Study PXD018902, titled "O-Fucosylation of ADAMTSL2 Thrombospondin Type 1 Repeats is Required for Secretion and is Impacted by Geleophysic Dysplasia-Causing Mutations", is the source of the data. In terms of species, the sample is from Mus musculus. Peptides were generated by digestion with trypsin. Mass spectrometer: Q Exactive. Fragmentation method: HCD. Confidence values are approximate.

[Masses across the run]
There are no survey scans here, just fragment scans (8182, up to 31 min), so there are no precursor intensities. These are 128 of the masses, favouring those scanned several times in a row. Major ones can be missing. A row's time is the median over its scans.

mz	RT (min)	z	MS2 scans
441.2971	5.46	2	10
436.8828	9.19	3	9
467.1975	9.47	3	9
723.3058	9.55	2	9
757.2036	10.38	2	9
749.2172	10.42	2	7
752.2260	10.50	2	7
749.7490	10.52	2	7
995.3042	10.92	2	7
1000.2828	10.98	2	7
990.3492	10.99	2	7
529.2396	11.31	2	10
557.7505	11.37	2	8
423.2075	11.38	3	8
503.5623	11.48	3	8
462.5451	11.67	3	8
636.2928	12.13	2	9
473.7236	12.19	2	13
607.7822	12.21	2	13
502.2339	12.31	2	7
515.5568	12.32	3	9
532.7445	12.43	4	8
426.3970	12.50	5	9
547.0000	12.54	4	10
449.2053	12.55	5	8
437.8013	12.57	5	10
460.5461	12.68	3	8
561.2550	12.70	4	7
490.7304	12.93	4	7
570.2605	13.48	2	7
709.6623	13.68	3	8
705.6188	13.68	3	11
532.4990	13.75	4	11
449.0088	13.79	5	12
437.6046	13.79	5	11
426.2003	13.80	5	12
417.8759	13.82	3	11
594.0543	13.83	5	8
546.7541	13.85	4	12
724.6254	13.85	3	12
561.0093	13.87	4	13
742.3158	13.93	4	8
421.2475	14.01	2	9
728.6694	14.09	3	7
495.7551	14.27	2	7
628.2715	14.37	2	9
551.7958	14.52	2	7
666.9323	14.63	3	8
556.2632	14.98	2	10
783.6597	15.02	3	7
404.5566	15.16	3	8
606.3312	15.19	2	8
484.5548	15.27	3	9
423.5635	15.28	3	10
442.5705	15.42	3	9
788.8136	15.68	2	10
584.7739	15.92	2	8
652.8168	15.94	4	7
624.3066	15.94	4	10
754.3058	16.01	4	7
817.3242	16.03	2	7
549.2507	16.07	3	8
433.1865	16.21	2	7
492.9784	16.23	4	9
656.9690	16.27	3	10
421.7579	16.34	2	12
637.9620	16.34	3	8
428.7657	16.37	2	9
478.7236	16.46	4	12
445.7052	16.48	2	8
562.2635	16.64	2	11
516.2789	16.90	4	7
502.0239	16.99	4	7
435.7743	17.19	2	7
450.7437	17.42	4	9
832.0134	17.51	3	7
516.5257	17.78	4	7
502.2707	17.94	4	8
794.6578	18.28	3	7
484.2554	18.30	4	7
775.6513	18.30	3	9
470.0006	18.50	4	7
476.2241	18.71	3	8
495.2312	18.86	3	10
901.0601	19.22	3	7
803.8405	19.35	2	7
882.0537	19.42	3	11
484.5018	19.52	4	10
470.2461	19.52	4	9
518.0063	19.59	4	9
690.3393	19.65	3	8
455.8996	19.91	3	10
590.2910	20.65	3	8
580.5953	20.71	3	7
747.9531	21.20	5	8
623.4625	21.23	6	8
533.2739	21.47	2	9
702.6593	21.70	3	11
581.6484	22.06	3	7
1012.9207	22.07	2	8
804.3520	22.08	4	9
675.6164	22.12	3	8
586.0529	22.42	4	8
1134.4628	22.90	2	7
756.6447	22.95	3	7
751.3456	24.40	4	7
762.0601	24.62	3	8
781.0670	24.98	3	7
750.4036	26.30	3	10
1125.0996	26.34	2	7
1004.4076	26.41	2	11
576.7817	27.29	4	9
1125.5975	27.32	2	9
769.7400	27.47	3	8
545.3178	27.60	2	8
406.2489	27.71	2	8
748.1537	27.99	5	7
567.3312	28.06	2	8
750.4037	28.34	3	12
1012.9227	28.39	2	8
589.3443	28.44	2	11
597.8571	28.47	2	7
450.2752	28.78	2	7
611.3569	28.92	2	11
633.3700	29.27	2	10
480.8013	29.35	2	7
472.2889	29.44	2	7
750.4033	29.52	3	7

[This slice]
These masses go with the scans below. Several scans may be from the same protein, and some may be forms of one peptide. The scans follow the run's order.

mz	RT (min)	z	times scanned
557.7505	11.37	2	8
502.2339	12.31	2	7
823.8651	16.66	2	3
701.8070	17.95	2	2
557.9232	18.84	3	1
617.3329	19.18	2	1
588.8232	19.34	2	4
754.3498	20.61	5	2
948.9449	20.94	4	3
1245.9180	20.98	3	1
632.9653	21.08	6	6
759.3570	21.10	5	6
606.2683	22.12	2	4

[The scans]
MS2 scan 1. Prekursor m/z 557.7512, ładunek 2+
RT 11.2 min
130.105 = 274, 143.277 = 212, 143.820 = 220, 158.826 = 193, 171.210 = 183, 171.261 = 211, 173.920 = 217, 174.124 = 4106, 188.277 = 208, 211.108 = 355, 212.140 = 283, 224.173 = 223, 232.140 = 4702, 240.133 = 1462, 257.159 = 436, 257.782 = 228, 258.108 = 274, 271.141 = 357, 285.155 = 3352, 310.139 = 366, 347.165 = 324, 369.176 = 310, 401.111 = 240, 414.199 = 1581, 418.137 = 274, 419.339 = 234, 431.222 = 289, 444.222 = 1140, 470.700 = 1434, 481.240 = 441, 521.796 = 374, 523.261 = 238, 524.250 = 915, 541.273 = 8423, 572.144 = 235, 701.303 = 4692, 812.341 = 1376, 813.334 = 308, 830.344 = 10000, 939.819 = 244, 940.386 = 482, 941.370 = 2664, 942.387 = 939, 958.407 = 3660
What each peak is: 232.140 = y2 +GR, 347.165 = y3 +D, 444.222 = y4 +P, 541.273 = y5 +P, 271.141 = y5++, 701.303 = y6 +C(cam), 830.344 = y7 +E, 958.407 = y8 +Q, 285.155 = b2 +(cam)-VQ, 414.199 = b3 +E, 940.386 = b8, 523.261 = y5-H2O, 524.250 = y5-NH3, 812.341 = y7-H2O, 941.370 = y8-NH3, 470.700 = y8-H2O++, 257.159 = a2, 258.108 = int(QE), 310.139 = int(PPD), 418.137 = int(QEC(cam))
What it could be:
1. (cam)-VQEC(cam)PPDGR (confidence 90%)

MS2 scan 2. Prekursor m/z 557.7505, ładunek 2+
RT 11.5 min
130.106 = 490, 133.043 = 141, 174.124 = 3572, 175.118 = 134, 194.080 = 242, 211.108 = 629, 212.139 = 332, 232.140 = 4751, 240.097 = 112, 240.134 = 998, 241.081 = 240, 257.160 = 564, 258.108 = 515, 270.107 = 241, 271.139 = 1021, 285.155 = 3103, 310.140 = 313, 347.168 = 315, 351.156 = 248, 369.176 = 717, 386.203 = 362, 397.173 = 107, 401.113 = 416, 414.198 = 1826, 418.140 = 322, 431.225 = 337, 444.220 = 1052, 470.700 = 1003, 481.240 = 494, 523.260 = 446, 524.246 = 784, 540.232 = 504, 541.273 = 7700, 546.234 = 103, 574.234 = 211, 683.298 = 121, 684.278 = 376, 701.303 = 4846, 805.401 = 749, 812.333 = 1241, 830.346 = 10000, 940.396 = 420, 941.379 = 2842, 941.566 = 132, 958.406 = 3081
The same precursor as scan 1 and at about the same time. Recurring here: that scan's y2, y3, y4, y5, y5++, y6, y7 and y8.
What each peak is: 175.118 = y1 +R, 232.140 = y2 +G, 347.168 = y3 +D, 444.220 = y4 +P, 541.273 = y5 +P, 271.139 = y5++, 701.303 = y6 +C(cam), 351.156 = y6++, 830.346 = y7 +E, 958.406 = y8 +Q, 285.155 = b2 +(cam)-VQ, 414.198 = b3 +E, 574.234 = b4 +C(cam), 523.260 = y5-H2O, 524.246 = y5-NH3, 683.298 = y6-H2O, 684.278 = y6-NH3, 812.333 = y7-H2O, 941.379 = y8-NH3, 470.700 = y8-H2O++, 397.173 = b3-NH3, 257.160 = a2, 386.203 = a3, 546.234 = a4, 240.097 = int(QE-H2O), 258.108 = int(QE), 270.107 = int(PDG), 310.140 = int(PPD), 418.140 = int(QEC(cam)), 133.043 = immonium C(cam)
What it could be:
1. (cam)-VQEC(cam)PPDGR (confidence 90%)

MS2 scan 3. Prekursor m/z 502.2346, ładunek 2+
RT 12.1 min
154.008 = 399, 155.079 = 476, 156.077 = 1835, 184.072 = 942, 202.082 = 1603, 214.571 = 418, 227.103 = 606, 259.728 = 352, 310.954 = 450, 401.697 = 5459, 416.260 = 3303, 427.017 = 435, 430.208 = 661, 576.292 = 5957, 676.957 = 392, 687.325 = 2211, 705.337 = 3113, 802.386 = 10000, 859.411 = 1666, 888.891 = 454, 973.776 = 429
What each peak is: 705.337 = y6, 802.386 = y7 +P, 859.411 = y8 +G, 202.082 = b3 +GSG, 687.325 = y6-H2O, 184.072 = b3-H2O
What it could be:
1. GSGPTIEEVD (confidence 55%)

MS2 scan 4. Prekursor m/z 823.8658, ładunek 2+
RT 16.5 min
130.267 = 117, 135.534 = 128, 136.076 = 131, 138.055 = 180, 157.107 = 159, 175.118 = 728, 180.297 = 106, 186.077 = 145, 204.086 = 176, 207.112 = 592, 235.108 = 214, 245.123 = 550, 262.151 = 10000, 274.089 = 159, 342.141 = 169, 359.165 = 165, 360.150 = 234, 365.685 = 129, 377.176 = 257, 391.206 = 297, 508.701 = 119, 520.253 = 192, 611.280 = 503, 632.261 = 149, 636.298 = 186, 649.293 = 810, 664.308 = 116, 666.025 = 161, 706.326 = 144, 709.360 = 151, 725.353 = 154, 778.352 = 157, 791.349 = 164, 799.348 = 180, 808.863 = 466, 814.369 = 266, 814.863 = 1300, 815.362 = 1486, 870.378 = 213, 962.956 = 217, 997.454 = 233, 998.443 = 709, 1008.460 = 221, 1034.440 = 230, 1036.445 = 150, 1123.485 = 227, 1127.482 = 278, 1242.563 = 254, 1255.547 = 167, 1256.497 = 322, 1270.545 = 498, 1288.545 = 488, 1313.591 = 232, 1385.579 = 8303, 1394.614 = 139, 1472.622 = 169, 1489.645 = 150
What each peak is: 175.118 = y1 +R, 262.151 = y2 +S, 377.176 = y3 +N(deam), 611.280 = y5 +SF, 870.378 = y7 +C(cam)V, 998.443 = y8 +Q, 1127.482 = y9 +E, 1256.497 = y10 +E, 235.108 = b2 +SF, 391.206 = b3 +R, 520.253 = b4 +E, 649.293 = b5 +E, 1036.445 = b8 +QC(cam)V, 1123.485 = b9 +S, 1270.545 = b10 +F, 1385.579 = b11 +N(deam), 1472.622 = b12 +S, 157.107 = y1-H2O, 245.123 = y2-NH3, 359.165 = y3-H2O, 360.150 = y3-NH3, 1394.614 = y11-H2O, 632.261 = b5-NH3, 207.112 = a2, 1008.460 = a8, 1242.563 = a10, 814.863 = precursor-H2O++, 815.362 = precursor-NH3++
What it could be:
1. SFREEQC(cam)VSFN(deam)SR (confidence 99%)

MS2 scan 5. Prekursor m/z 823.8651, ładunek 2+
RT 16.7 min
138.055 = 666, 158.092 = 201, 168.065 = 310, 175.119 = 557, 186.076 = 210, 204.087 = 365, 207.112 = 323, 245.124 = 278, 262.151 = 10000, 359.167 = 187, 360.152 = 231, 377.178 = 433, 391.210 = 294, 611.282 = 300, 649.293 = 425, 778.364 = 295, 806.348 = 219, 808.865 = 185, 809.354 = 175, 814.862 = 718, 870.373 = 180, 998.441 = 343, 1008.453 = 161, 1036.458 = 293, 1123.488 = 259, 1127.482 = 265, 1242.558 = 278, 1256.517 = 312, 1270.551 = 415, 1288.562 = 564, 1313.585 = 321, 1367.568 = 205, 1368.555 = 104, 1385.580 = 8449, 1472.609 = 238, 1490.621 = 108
The same precursor as scan 4 and at about the same time. Recurring here: scan 4's y1, y2, y3, y5, y7, y8, y9 and y10.
What each peak is: 175.119 = y1 +R, 262.151 = y2 +S, 377.178 = y3 +N(deam), 611.282 = y5 +SF, 870.373 = y7 +C(cam)V, 998.441 = y8 +Q, 1127.482 = y9 +E, 1256.517 = y10 +E, 391.210 = b3 +SFR, 649.293 = b5 +EE, 1036.458 = b8 +QC(cam)V, 1123.488 = b9 +S, 1270.551 = b10 +F, 1385.580 = b11 +N(deam), 1472.609 = b12 +S, 158.092 = y1-NH3, 245.124 = y2-NH3, 359.167 = y3-H2O, 360.152 = y3-NH3, 1367.568 = b11-H2O, 1368.555 = b11-NH3, 207.112 = a2, 1008.453 = a8, 1242.558 = a10, 814.862 = precursor-H2O++
What it could be:
1. SFREEQC(cam)VSFN(deam)SR (confidence 99%)

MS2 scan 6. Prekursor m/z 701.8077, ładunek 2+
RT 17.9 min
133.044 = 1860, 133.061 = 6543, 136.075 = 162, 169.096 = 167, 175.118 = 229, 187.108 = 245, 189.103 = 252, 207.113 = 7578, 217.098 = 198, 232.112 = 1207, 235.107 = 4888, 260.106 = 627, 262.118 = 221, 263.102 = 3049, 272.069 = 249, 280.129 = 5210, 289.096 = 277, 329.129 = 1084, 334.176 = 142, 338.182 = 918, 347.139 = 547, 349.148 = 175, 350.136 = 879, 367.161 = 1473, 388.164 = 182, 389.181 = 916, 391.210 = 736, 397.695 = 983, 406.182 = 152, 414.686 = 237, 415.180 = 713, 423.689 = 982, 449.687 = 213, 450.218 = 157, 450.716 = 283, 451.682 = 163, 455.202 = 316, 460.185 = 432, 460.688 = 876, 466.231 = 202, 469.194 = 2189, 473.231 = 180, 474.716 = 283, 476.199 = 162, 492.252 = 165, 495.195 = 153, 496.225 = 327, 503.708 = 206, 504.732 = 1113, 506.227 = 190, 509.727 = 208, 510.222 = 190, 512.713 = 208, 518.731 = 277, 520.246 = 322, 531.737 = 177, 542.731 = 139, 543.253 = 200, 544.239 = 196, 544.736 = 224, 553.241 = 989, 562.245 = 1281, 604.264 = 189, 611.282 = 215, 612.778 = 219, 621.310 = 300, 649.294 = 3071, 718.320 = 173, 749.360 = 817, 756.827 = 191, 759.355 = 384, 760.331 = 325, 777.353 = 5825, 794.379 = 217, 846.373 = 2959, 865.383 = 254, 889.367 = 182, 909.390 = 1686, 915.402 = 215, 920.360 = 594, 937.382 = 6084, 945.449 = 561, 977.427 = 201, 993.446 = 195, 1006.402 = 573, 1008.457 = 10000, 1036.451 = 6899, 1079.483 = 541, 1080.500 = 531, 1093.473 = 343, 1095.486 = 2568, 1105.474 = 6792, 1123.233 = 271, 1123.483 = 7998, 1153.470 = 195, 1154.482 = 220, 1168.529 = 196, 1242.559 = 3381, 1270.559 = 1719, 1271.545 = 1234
Against scan 5, this peptide measures about 244.11 Da lighter. Shared peaks include scan 5's b3, b5, b8, b9 and b10. Moved by the same mass: scan 5's y3 to 133.061 (y1 here), y5 to 367.161 (y3 here).
What each peak is: 133.061 = y1 +N, 280.129 = y2 +F, 367.161 = y3 +S, 466.231 = y4 +V, 235.107 = b2 +SF, 391.210 = b3 +R, 649.294 = b5 +EE, 777.353 = b6 +Q, 389.181 = b6++, 937.382 = b7 +C(cam), 469.194 = b7++, 1036.451 = b8 +V, 518.731 = b8++, 1123.483 = b9 +S, 562.245 = b9++, 1270.559 = b10 +F, 262.118 = y2-H2O, 263.102 = y2-NH3, 349.148 = y3-H2O, 350.136 = y3-NH3, 217.098 = b2-H2O, 760.331 = b6-NH3, 920.360 = b7-NH3, 460.185 = b7-H2O++, 509.727 = b8-H2O++, 1105.474 = b9-H2O, 553.241 = b9-H2O++, 207.113 = a2, 749.360 = a6, 909.390 = a7, 1008.457 = a8, 1095.486 = a9, 1242.559 = a10, 169.096 = int(VS-H2O), 187.108 = int(VS), 232.112 = int(C(cam)V-CO), 260.106 = int(C(cam)V), 289.096 = int(QC(cam)), 329.129 = int(C(cam)VS-H2O), 334.176 = int(VSF), 347.139 = int(C(cam)VS), 388.164 = int(QC(cam)V), 543.253 = int(REEQ), 133.044 = immonium C(cam)
What it could be:
1. SFREEQC(cam)VSFN (confidence 99%)

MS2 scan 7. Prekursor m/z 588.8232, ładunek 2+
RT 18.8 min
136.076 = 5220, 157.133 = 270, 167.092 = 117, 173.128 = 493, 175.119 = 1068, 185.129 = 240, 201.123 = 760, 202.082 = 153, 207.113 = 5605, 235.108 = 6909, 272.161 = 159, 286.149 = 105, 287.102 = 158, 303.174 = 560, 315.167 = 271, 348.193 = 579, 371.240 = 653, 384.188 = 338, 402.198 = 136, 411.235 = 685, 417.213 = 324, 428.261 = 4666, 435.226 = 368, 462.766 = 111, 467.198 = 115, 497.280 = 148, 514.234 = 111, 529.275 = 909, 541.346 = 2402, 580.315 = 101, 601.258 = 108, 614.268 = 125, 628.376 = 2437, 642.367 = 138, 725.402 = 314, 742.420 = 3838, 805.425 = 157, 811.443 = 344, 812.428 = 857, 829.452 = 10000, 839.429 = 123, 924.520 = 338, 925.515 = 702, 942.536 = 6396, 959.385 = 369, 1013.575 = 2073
What each peak is: 175.119 = y1 +R, 371.240 = y3 +PV, 428.261 = y4 +G, 541.346 = y5 +I, 628.376 = y6 +S, 742.420 = y7 +N, 829.452 = y8 +S, 942.536 = y9 +L, 1013.575 = y10 +A, 235.108 = b2 +YA, 348.193 = b3 +L, 435.226 = b4 +S, 411.235 = y4-NH3, 811.443 = y8-H2O, 812.428 = y8-NH3, 924.520 = y9-H2O, 925.515 = y9-NH3, 462.766 = y9-H2O++, 417.213 = b4-H2O, 207.113 = a2, 580.315 = precursor-NH3++, 157.133 = int(AL-CO), 173.128 = int(LS-CO), 185.129 = int(AL), 201.123 = int(LS), 202.082 = int(SN), 272.161 = int(ALS), 315.167 = int(LSN), 402.198 = int(LSNS), 136.076 = immonium Y
What it could be:
1. YALSNSIGPVR (confidence 99%)

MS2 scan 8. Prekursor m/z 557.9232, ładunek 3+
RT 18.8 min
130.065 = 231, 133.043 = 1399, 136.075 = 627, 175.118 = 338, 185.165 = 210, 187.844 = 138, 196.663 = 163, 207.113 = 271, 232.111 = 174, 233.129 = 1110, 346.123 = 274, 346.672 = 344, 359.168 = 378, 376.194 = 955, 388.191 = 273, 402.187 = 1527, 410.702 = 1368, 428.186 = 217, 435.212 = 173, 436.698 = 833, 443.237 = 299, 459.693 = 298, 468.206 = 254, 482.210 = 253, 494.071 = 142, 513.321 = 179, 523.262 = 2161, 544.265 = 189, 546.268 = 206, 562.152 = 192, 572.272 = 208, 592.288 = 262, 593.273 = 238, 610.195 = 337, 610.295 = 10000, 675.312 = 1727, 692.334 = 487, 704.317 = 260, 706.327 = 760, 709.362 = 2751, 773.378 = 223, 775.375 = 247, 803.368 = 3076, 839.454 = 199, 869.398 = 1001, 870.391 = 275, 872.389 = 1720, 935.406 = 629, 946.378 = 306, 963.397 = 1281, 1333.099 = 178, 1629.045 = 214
What each peak is: 175.118 = y1 +R, 376.194 = y3 +NS, 523.262 = y4 +F, 610.295 = y5 +S, 709.362 = y6 +V, 869.398 = y7 +C(cam), 706.327 = y11++, 546.268 = b4, 675.312 = b5 +E, 803.368 = b6 +Q, 402.187 = b6++, 963.397 = b7 +C(cam), 482.210 = b7++, 359.168 = y3-NH3, 592.288 = y5-H2O, 593.273 = y5-NH3, 692.334 = y6-NH3, 346.672 = y6-NH3++, 946.378 = b7-NH3, 233.129 = a2, 775.375 = a6, 935.406 = a7, 133.043 = immonium C(cam)
What it could be:
1. (+26)-SFREEQC(cam)VSFNSR (confidence 85%)

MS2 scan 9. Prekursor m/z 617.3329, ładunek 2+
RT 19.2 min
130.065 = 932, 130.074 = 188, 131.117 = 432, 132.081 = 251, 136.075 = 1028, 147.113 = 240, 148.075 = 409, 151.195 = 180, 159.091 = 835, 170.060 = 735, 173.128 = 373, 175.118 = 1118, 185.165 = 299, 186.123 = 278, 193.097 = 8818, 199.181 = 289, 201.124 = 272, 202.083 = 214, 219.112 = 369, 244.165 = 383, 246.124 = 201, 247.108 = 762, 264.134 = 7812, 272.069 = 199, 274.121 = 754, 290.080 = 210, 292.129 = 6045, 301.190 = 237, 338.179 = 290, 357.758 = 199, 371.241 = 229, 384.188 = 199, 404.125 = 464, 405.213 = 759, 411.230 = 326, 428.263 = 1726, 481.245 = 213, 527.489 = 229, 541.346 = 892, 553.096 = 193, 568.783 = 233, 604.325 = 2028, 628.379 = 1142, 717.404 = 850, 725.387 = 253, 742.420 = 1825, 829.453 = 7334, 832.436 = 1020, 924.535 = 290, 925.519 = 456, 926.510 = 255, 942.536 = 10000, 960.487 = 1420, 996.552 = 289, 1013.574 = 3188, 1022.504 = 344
Relative to scan 7, this peptide measures about 57.02 Da heavier. Shared peaks include that scan's y3, y4, y5, y6, y7, y8, y9 and y10. Moved by the same mass: scan 7's b2 to 292.129, b3 to 405.213.
What each peak is: 175.118 = y1 +R, 371.241 = y3 +PV, 428.263 = y4 +G, 541.346 = y5 +I, 628.379 = y6 +S, 742.420 = y7 +N, 829.453 = y8 +S, 942.536 = y9 +L, 1013.574 = y10 +A, 292.129 = b2 +(cam)-YA, 405.213 = b3 +L, 960.487 = b9, 725.387 = y7-NH3, 924.535 = y9-H2O, 925.519 = y9-NH3, 996.552 = y10-NH3, 274.121 = b2-H2O, 193.097 = a1, 264.134 = a2, 173.128 = int(LS-CO), 201.124 = int(LS), 202.083 = int(SN), 136.075 = immonium Y
What it could be:
1. (cam)-YALSNSIGPVR (confidence 80%)

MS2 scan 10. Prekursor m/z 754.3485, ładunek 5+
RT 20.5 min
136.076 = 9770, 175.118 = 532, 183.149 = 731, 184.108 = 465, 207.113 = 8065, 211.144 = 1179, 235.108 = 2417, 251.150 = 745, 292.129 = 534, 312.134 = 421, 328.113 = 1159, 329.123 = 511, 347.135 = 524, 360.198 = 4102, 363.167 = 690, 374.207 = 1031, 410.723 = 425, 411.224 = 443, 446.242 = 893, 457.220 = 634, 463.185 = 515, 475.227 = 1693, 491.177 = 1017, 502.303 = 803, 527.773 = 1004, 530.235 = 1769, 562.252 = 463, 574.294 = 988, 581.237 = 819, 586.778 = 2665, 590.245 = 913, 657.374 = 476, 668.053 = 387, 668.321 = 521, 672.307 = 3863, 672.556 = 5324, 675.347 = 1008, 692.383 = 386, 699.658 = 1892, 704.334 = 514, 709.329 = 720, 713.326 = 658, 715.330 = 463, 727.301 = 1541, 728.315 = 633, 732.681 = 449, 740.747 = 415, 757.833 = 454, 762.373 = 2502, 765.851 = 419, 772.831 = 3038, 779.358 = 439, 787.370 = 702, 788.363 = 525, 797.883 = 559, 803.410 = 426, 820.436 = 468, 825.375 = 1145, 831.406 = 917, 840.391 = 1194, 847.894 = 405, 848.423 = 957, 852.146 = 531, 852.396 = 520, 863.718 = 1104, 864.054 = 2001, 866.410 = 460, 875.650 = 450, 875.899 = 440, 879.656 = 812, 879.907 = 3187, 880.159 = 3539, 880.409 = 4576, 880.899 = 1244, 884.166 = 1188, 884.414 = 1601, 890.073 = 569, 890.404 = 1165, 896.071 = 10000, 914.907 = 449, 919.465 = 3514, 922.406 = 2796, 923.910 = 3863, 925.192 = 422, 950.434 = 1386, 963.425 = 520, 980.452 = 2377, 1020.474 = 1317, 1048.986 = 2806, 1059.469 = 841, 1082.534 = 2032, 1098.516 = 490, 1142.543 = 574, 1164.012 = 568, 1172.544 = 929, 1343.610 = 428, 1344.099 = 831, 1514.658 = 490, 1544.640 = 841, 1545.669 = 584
What each peak is: 175.118 = y1 +R, 360.198 = y3 +GQ, 475.227 = y4 +D, 574.294 = y5 +V, 675.347 = y6 +T, 762.373 = y7 +S, 922.406 = y8 +C(cam), 1059.469 = y9 +H, 530.235 = y9++, 1172.544 = y10 +L, 586.778 = y10++, 1544.640 = y13 +PC(cam)D, 772.831 = y13++, 880.409 = y15++ +SK, 923.910 = y16++ +S, 980.452 = y17++ +I, 1048.986 = y18++ +H, 699.658 = y18+++, 1098.516 = y19++ +V, 732.681 = y19+++, 825.375 = y21+++ +DY, 863.718 = y22+++ +D, 1343.610 = y23++ +P, 896.071 = y23+++, 950.434 = y24+++ +Y, 1020.474 = y26+++ +PL, 235.108 = b2 +AY, 363.167 = b3 +Q, 581.237 = b4 +W(diox), 709.329 = b5 +K, 919.465 = b7 +PL, 1082.534 = b8 +Y, 457.220 = y4-H2O, 914.907 = y16-H2O++, 788.363 = b6-H2O, 207.113 = a2, 183.149 = int(PL-CO), 211.144 = int(PL), 251.150 = int(HI), 292.129 = int(YQ), 328.113 = int(PDD), 347.135 = int(QW(diox)), 374.207 = int(PLY), 491.177 = int(YPDD), 502.303 = int(KPLY), 590.245 = int(PDDYV), 727.301 = int(PDDYVH), 136.076 = immonium Y, 864.054 = y22+++ M+1
What it could be:
1. AYQW(diox)KPLYPDDYVHISSKPC(cam)DLHC(cam)STVDGQR (confidence 90%)

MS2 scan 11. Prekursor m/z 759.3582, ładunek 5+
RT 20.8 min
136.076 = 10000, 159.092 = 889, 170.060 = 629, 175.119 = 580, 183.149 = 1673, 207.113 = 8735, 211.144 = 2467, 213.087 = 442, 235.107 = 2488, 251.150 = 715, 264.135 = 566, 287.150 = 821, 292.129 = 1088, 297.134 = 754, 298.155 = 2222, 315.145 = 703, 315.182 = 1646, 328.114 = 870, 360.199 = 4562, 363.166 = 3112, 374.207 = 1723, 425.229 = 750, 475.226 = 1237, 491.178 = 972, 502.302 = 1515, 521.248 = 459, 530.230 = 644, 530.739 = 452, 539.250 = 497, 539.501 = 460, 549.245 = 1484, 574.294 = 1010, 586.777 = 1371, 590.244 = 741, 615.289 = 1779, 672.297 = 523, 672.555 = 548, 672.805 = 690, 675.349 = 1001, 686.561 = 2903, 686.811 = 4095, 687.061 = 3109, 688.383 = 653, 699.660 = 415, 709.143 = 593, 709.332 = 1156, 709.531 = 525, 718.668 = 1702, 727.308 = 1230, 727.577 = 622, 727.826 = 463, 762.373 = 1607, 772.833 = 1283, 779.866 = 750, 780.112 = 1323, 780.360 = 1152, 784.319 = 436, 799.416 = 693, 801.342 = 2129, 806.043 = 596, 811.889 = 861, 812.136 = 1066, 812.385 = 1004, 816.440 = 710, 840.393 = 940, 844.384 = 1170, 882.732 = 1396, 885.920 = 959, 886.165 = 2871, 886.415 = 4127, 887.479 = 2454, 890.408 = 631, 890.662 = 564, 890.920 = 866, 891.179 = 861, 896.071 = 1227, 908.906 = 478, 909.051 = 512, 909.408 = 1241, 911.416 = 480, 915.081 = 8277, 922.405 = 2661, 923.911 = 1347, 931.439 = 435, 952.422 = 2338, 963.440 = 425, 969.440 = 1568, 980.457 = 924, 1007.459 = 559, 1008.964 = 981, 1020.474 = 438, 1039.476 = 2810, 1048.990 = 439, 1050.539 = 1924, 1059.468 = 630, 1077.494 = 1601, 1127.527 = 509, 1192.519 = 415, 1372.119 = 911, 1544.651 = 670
Compared with scan 10, this peptide measures about 25.05 Da heavier. The peaks in common include scan 10's y5, y7, y8, y9, y9++, y10++, y13 and y13++.
What each peak is: 175.119 = y1 +R, 360.199 = y3 +GQ, 475.226 = y4 +D, 574.294 = y5 +V, 762.373 = y7 +ST, 922.405 = y8 +C(cam), 1059.468 = y9 +H, 530.230 = y9++, 586.777 = y10++ +L, 1544.651 = y13 +PC(cam)D, 772.833 = y13++, 908.906 = y15++ +SK(cam), 952.422 = y16++ +S, 1008.964 = y17++ +I, 1077.494 = y18++ +H, 718.668 = y18+++, 806.043 = y20+++ +YV, 844.384 = y21+++ +D, 882.732 = y22+++ +D, 1372.119 = y23++ +P, 915.081 = y23+++, 969.440 = y24+++ +Y, 1039.476 = y26+++ +PL, 235.107 = b2 +AY, 363.166 = b3 +Q, 549.245 = b4 +W, 887.479 = b7 +KPL, 1050.539 = b8 +Y, 207.113 = a2, 521.248 = a4, 183.149 = int(PL-CO), 211.144 = int(PL), 213.087 = int(PD), 251.150 = int(HI), 264.135 = int(YQ-CO), 287.150 = int(QW-CO), 292.129 = int(YQ), 315.145 = int(QW), 315.182 = int(WK), 328.114 = int(PDD), 374.207 = int(PLY), 491.178 = int(YPDD), 502.302 = int(KPLY), 590.244 = int(PDDYV), 727.308 = int(PDDYVH), 136.076 = immonium Y, 159.092 = immonium W
What it could be:
1. AYQWKPLYPDDYVHISSK(cam)PC(cam)DLHC(cam)STVDGQR (confidence 60%)
2. AYQWKPLYPDDYVHISSKPC(cam)D(cam)LHC(cam)STVDGQR (confidence 5%)
3. AYQWKPLYPDDYVH(cam)ISSKPC(cam)DLHC(cam)STVDGQR (confidence 5%)

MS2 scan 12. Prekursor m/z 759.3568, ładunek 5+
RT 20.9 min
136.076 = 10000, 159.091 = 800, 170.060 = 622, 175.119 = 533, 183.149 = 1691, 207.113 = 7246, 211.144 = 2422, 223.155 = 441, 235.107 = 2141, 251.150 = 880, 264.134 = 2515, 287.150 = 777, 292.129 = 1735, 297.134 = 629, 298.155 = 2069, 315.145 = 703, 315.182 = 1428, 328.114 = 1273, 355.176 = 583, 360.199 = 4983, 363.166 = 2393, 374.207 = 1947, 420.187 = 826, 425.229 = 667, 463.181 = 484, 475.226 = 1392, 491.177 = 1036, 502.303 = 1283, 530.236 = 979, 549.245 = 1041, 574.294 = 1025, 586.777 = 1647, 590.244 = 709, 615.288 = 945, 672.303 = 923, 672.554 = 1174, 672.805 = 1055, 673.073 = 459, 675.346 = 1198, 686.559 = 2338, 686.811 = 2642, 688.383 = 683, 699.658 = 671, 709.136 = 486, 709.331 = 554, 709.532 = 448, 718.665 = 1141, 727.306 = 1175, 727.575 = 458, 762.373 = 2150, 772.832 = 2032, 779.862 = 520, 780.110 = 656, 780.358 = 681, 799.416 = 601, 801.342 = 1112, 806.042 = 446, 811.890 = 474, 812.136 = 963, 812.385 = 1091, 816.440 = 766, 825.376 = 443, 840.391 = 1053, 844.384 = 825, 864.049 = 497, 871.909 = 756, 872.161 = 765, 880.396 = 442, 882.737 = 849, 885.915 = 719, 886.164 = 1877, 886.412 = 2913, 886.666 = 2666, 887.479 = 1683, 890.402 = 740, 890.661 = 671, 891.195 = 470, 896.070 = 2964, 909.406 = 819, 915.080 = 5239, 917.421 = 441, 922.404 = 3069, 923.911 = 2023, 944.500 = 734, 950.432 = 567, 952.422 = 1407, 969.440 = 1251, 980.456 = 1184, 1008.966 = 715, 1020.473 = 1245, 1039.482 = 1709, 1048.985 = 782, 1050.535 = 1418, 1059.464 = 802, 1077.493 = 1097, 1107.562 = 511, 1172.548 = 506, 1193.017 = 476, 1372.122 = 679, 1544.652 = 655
What each peak is: no assignments
What it could be: unidentified

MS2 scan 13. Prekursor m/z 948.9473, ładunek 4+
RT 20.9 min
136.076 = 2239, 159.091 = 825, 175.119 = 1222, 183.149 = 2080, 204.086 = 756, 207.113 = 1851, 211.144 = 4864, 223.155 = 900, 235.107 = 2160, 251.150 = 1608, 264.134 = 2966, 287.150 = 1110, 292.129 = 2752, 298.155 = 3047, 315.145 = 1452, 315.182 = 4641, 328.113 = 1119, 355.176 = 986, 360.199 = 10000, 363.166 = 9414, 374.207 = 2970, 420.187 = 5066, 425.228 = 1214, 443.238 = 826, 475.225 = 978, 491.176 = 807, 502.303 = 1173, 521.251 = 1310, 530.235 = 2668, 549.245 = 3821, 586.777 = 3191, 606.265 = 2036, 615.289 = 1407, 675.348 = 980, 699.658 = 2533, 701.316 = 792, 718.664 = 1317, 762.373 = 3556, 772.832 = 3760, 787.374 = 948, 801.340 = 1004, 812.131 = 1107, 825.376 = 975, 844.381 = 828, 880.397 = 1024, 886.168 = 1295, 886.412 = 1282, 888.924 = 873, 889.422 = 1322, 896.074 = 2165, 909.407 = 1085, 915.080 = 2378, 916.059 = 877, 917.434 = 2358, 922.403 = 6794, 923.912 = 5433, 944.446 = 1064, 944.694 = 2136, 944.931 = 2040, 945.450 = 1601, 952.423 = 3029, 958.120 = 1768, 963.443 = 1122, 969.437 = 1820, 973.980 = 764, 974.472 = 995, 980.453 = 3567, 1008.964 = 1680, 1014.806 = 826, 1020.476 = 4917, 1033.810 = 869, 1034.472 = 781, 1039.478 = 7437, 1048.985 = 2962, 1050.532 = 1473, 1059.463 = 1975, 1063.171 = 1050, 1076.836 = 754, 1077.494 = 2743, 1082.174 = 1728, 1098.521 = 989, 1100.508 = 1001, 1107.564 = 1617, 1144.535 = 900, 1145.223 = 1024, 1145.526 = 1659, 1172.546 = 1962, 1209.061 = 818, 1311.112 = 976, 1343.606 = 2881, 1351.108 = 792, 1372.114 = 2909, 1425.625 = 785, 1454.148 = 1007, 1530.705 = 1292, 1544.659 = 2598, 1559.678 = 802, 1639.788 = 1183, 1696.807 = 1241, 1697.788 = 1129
What each peak is: no assignments
What it could be: no confident match

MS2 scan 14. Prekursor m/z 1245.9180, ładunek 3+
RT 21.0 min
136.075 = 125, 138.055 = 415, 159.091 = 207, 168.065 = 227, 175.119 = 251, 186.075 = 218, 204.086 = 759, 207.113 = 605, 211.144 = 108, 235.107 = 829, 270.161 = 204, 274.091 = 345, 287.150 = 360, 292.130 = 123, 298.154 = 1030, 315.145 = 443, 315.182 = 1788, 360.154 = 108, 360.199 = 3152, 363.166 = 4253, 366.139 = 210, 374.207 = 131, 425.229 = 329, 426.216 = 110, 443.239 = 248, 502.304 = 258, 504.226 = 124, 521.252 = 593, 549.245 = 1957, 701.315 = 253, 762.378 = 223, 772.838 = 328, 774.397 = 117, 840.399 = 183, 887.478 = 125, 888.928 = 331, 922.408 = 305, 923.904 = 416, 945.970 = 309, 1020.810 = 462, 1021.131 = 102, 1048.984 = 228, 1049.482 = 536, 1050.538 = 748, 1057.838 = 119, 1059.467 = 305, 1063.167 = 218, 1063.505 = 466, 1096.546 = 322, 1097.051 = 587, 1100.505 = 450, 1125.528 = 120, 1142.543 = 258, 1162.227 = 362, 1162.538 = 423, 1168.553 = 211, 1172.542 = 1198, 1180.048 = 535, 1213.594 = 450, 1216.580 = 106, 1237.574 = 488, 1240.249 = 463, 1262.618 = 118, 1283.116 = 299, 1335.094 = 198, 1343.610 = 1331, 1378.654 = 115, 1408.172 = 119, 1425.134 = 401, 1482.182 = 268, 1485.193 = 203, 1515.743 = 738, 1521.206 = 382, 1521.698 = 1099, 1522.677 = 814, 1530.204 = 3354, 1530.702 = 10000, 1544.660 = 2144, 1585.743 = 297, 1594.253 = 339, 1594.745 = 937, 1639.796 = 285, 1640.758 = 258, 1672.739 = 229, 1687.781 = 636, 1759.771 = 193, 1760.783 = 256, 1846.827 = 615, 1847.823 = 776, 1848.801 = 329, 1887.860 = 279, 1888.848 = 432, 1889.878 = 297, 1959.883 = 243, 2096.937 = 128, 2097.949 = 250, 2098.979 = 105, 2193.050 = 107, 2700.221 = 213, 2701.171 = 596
Against scan 10, the neutral mass is about 31.97 Da lighter. Recurring here: scan 10's y8, y9, y10, y13, y13++, y16++, y18++ and y23++. Shifted by that mass: scan 10's b7 to 887.478, b8 to 1050.538.
What each peak is: 175.119 = y1 +R, 360.199 = y3 +GQ, 762.378 = y7, 922.408 = y8 +C(cam), 1059.467 = y9 +H, 1172.542 = y10 +L, 1544.660 = y13 +PC(cam)D, 772.838 = y13++, 1672.739 = y14 +K, 1759.771 = y15 +S, 1846.827 = y16 +S, 923.904 = y16++, 1959.883 = y17 +I, 2096.937 = y18 +H, 1048.984 = y18++, 1180.048 = y20++ +YV, 1237.574 = y21++ +D, 1343.610 = y23++ +PD, 1425.134 = y24++ +Y, 1530.204 = y26++ +PL, 1594.253 = y27++ +K, 235.107 = b2 +AY, 363.166 = b3 +Q, 549.245 = b4 +W, 774.397 = b6 +KP, 887.478 = b7 +L, 1050.538 = b8 +Y, 1262.618 = b10 +PD, 1639.796 = b13 +DYV, 888.928 = b14++ +H, 1096.546 = b18++, 1335.094 = y23-NH3++, 1521.206 = y26-H2O++, 1521.698 = y26-NH3++, 1585.743 = y27-NH3++, 1522.677 = b12-H2O, 1216.580 = b20-NH3++, 207.113 = a2, 521.252 = a4, 1240.249 = precursor-NH3+++, 211.144 = int(PL), 287.150 = int(QW-CO), 292.130 = int(YQ), 315.145 = int(QW), 315.182 = int(WK), 374.207 = int(PLY), 443.239 = int(QWK), 502.304 = int(KPLY), 701.315 = int(PLYPDD), 136.075 = immonium Y, 159.091 = immonium W, 1049.482 = y18++ M+1, 1097.051 = b18++ M+1, 1530.702 = y26++ M+1, 1594.745 = y27++ M+1, 1760.783 = y15 M+1, 1847.823 = y16 M+1, 2097.949 = y18 M+1
What it could be:
1. AYQWKPLYPDDYVHISSKPC(cam)DLHC(cam)STVDGQR (confidence 99%)

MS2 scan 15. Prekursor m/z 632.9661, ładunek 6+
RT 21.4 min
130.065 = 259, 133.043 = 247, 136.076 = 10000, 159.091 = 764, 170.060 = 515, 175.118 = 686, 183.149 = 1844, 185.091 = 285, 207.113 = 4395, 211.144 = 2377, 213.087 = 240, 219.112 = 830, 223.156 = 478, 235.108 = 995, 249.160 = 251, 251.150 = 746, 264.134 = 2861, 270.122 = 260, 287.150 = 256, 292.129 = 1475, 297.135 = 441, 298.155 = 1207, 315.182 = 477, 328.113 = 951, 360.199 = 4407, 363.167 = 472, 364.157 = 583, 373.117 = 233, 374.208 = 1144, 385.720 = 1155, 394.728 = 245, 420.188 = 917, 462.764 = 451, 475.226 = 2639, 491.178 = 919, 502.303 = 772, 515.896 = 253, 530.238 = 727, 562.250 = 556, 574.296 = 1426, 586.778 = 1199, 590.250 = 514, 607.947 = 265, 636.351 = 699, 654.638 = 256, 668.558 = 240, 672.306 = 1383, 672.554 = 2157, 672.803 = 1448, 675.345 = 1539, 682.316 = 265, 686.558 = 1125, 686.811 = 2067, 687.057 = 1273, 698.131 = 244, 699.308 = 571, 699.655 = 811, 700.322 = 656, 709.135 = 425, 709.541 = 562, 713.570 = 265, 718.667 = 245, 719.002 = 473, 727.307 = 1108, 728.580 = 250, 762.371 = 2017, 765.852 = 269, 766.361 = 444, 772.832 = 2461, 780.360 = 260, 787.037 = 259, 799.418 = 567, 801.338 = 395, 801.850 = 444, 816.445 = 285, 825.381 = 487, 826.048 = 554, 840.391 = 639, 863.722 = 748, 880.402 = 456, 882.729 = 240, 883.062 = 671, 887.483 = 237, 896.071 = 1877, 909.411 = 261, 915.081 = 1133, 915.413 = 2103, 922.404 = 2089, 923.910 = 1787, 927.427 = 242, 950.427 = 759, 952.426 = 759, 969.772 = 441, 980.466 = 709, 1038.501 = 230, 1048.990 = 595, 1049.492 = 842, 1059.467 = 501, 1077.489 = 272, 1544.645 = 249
What each peak is: 175.118 = y1 +R, 360.199 = y3 +GQ, 475.226 = y4 +D, 574.296 = y5 +V, 675.345 = y6 +T, 762.371 = y7 +S, 922.404 = y8 +C(cam), 1059.467 = y9 +H, 530.238 = y9++, 586.778 = y10++ +L, 1544.645 = y13 +PC(cam)D, 772.832 = y13++, 880.402 = y15++ +SK, 923.910 = y16++ +S, 980.466 = y17++ +I, 1048.990 = y18++ +H, 699.655 = y18+++, 787.037 = y20+++ +YV, 825.381 = y21+++ +D, 863.722 = y22+++ +D, 896.071 = y23+++ +P, 950.427 = y24+++ +Y, 292.129 = b2 +(cam)-AY, 420.188 = b3 +Q, 915.413 = y16-NH3++, 840.391 = b13-NH3++, 264.134 = a2, 183.149 = int(PL-CO), 185.091 = int(PD-CO), 211.144 = int(PL), 213.087 = int(PD), 223.156 = int(HI-CO), 251.150 = int(HI), 315.182 = int(WK), 328.113 = int(PDD), 373.117 = int(PC(cam)D), 374.208 = int(PLY), 491.178 = int(YPDD), 502.303 = int(KPLY), 590.250 = int(PDDYV), 727.307 = int(PDDYVH), 133.043 = immonium C(cam), 136.076 = immonium Y, 159.091 = immonium W, 1049.492 = y18++ M+1
What it could be:
1. (cam)-AYQWKPLYPDDYVHISSKPC(cam)DLHC(cam)STVDGQR (confidence 30%)
2. AYQWKPLYPDDYVH(cam)ISSKPC(cam)DLHC(cam)STVDGQR (confidence 15%)
3. AYQWKPLYPD(cam)DYVHISSKPC(cam)DLHC(cam)STVDGQR (confidence 10%)
4. AYQWKPLYPDD(cam)YVHISSKPC(cam)DLHC(cam)STVDGQR (confidence 10%)

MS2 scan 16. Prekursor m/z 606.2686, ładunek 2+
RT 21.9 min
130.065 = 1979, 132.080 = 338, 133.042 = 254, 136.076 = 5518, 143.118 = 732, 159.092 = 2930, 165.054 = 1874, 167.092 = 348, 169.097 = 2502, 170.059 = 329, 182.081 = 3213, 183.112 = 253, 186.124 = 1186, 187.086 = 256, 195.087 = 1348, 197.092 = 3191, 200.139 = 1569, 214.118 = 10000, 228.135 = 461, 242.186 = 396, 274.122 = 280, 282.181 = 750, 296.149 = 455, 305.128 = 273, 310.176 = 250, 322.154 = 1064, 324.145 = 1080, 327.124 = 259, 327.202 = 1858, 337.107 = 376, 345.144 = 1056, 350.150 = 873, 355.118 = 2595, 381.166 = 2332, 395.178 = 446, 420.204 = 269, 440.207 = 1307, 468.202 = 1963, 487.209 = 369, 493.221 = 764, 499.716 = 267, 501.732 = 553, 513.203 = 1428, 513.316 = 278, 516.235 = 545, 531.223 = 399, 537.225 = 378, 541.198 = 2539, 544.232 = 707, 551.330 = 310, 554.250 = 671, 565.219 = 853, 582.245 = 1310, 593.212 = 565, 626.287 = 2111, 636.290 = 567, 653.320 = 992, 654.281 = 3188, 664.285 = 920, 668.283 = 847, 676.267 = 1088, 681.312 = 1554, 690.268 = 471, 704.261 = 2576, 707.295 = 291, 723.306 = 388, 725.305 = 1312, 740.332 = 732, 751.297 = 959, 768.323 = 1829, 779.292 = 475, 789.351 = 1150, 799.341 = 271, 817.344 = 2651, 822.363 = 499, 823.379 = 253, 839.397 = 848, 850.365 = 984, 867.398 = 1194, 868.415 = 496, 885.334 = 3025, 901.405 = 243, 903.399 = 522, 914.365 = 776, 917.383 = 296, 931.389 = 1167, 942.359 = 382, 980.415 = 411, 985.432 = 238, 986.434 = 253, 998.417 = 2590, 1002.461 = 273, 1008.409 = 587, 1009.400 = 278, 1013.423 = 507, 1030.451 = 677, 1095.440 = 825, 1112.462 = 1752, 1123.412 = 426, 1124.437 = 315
What each peak is: no assignments
What it could be: none found

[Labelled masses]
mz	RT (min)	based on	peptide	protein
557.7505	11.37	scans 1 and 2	(cam)-VQEC(cam)PPDGR	Adamtsl2
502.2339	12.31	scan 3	GSGPTIEEVD (uncertain)	Hspa1a (or a close relative), if the peptide is right
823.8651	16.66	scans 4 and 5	SFREEQC(cam)VSFN(deam)SR	Adamtsl2
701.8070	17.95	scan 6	SFREEQC(cam)VSFN	Adamtsl2
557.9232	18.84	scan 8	(+26)-SFREEQC(cam)VSFNSR	Adamtsl2
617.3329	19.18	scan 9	(cam)-YALSNSIGPVR (uncertain)	-
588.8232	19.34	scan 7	YALSNSIGPVR	-
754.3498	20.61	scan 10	AYQW(diox)KPLYPDDYVHISSKPC(cam)DLHC(cam)STVDGQR	Adamtsl2
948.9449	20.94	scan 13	unlabelled	-
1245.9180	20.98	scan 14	AYQWKPLYPDDYVHISSKPC(cam)DLHC(cam)STVDGQR	Adamtsl2
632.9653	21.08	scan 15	(cam)-AYQWKPLYPDDYVHISSKPC(cam)DLHC(cam)STVDGQR (only a guess)	Adamtsl2, if the peptide is right
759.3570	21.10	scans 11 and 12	AYQWKPLYPDDYVHISSK(cam)PC(cam)DLHC(cam)STVDGQR (uncertain)	Adamtsl2, if the peptide is right
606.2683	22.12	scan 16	unlabelled	-

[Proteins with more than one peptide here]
- Scans 1, 2, 4, 5, 6, 8, 10 and 14: 4 peptides of ADAMTS-like protein 2 (Adamtsl2, Q7TSK7). These scans cover residues 102-123 and 129-159 of its 957 residues. Scans 11 and 15 may belong here too.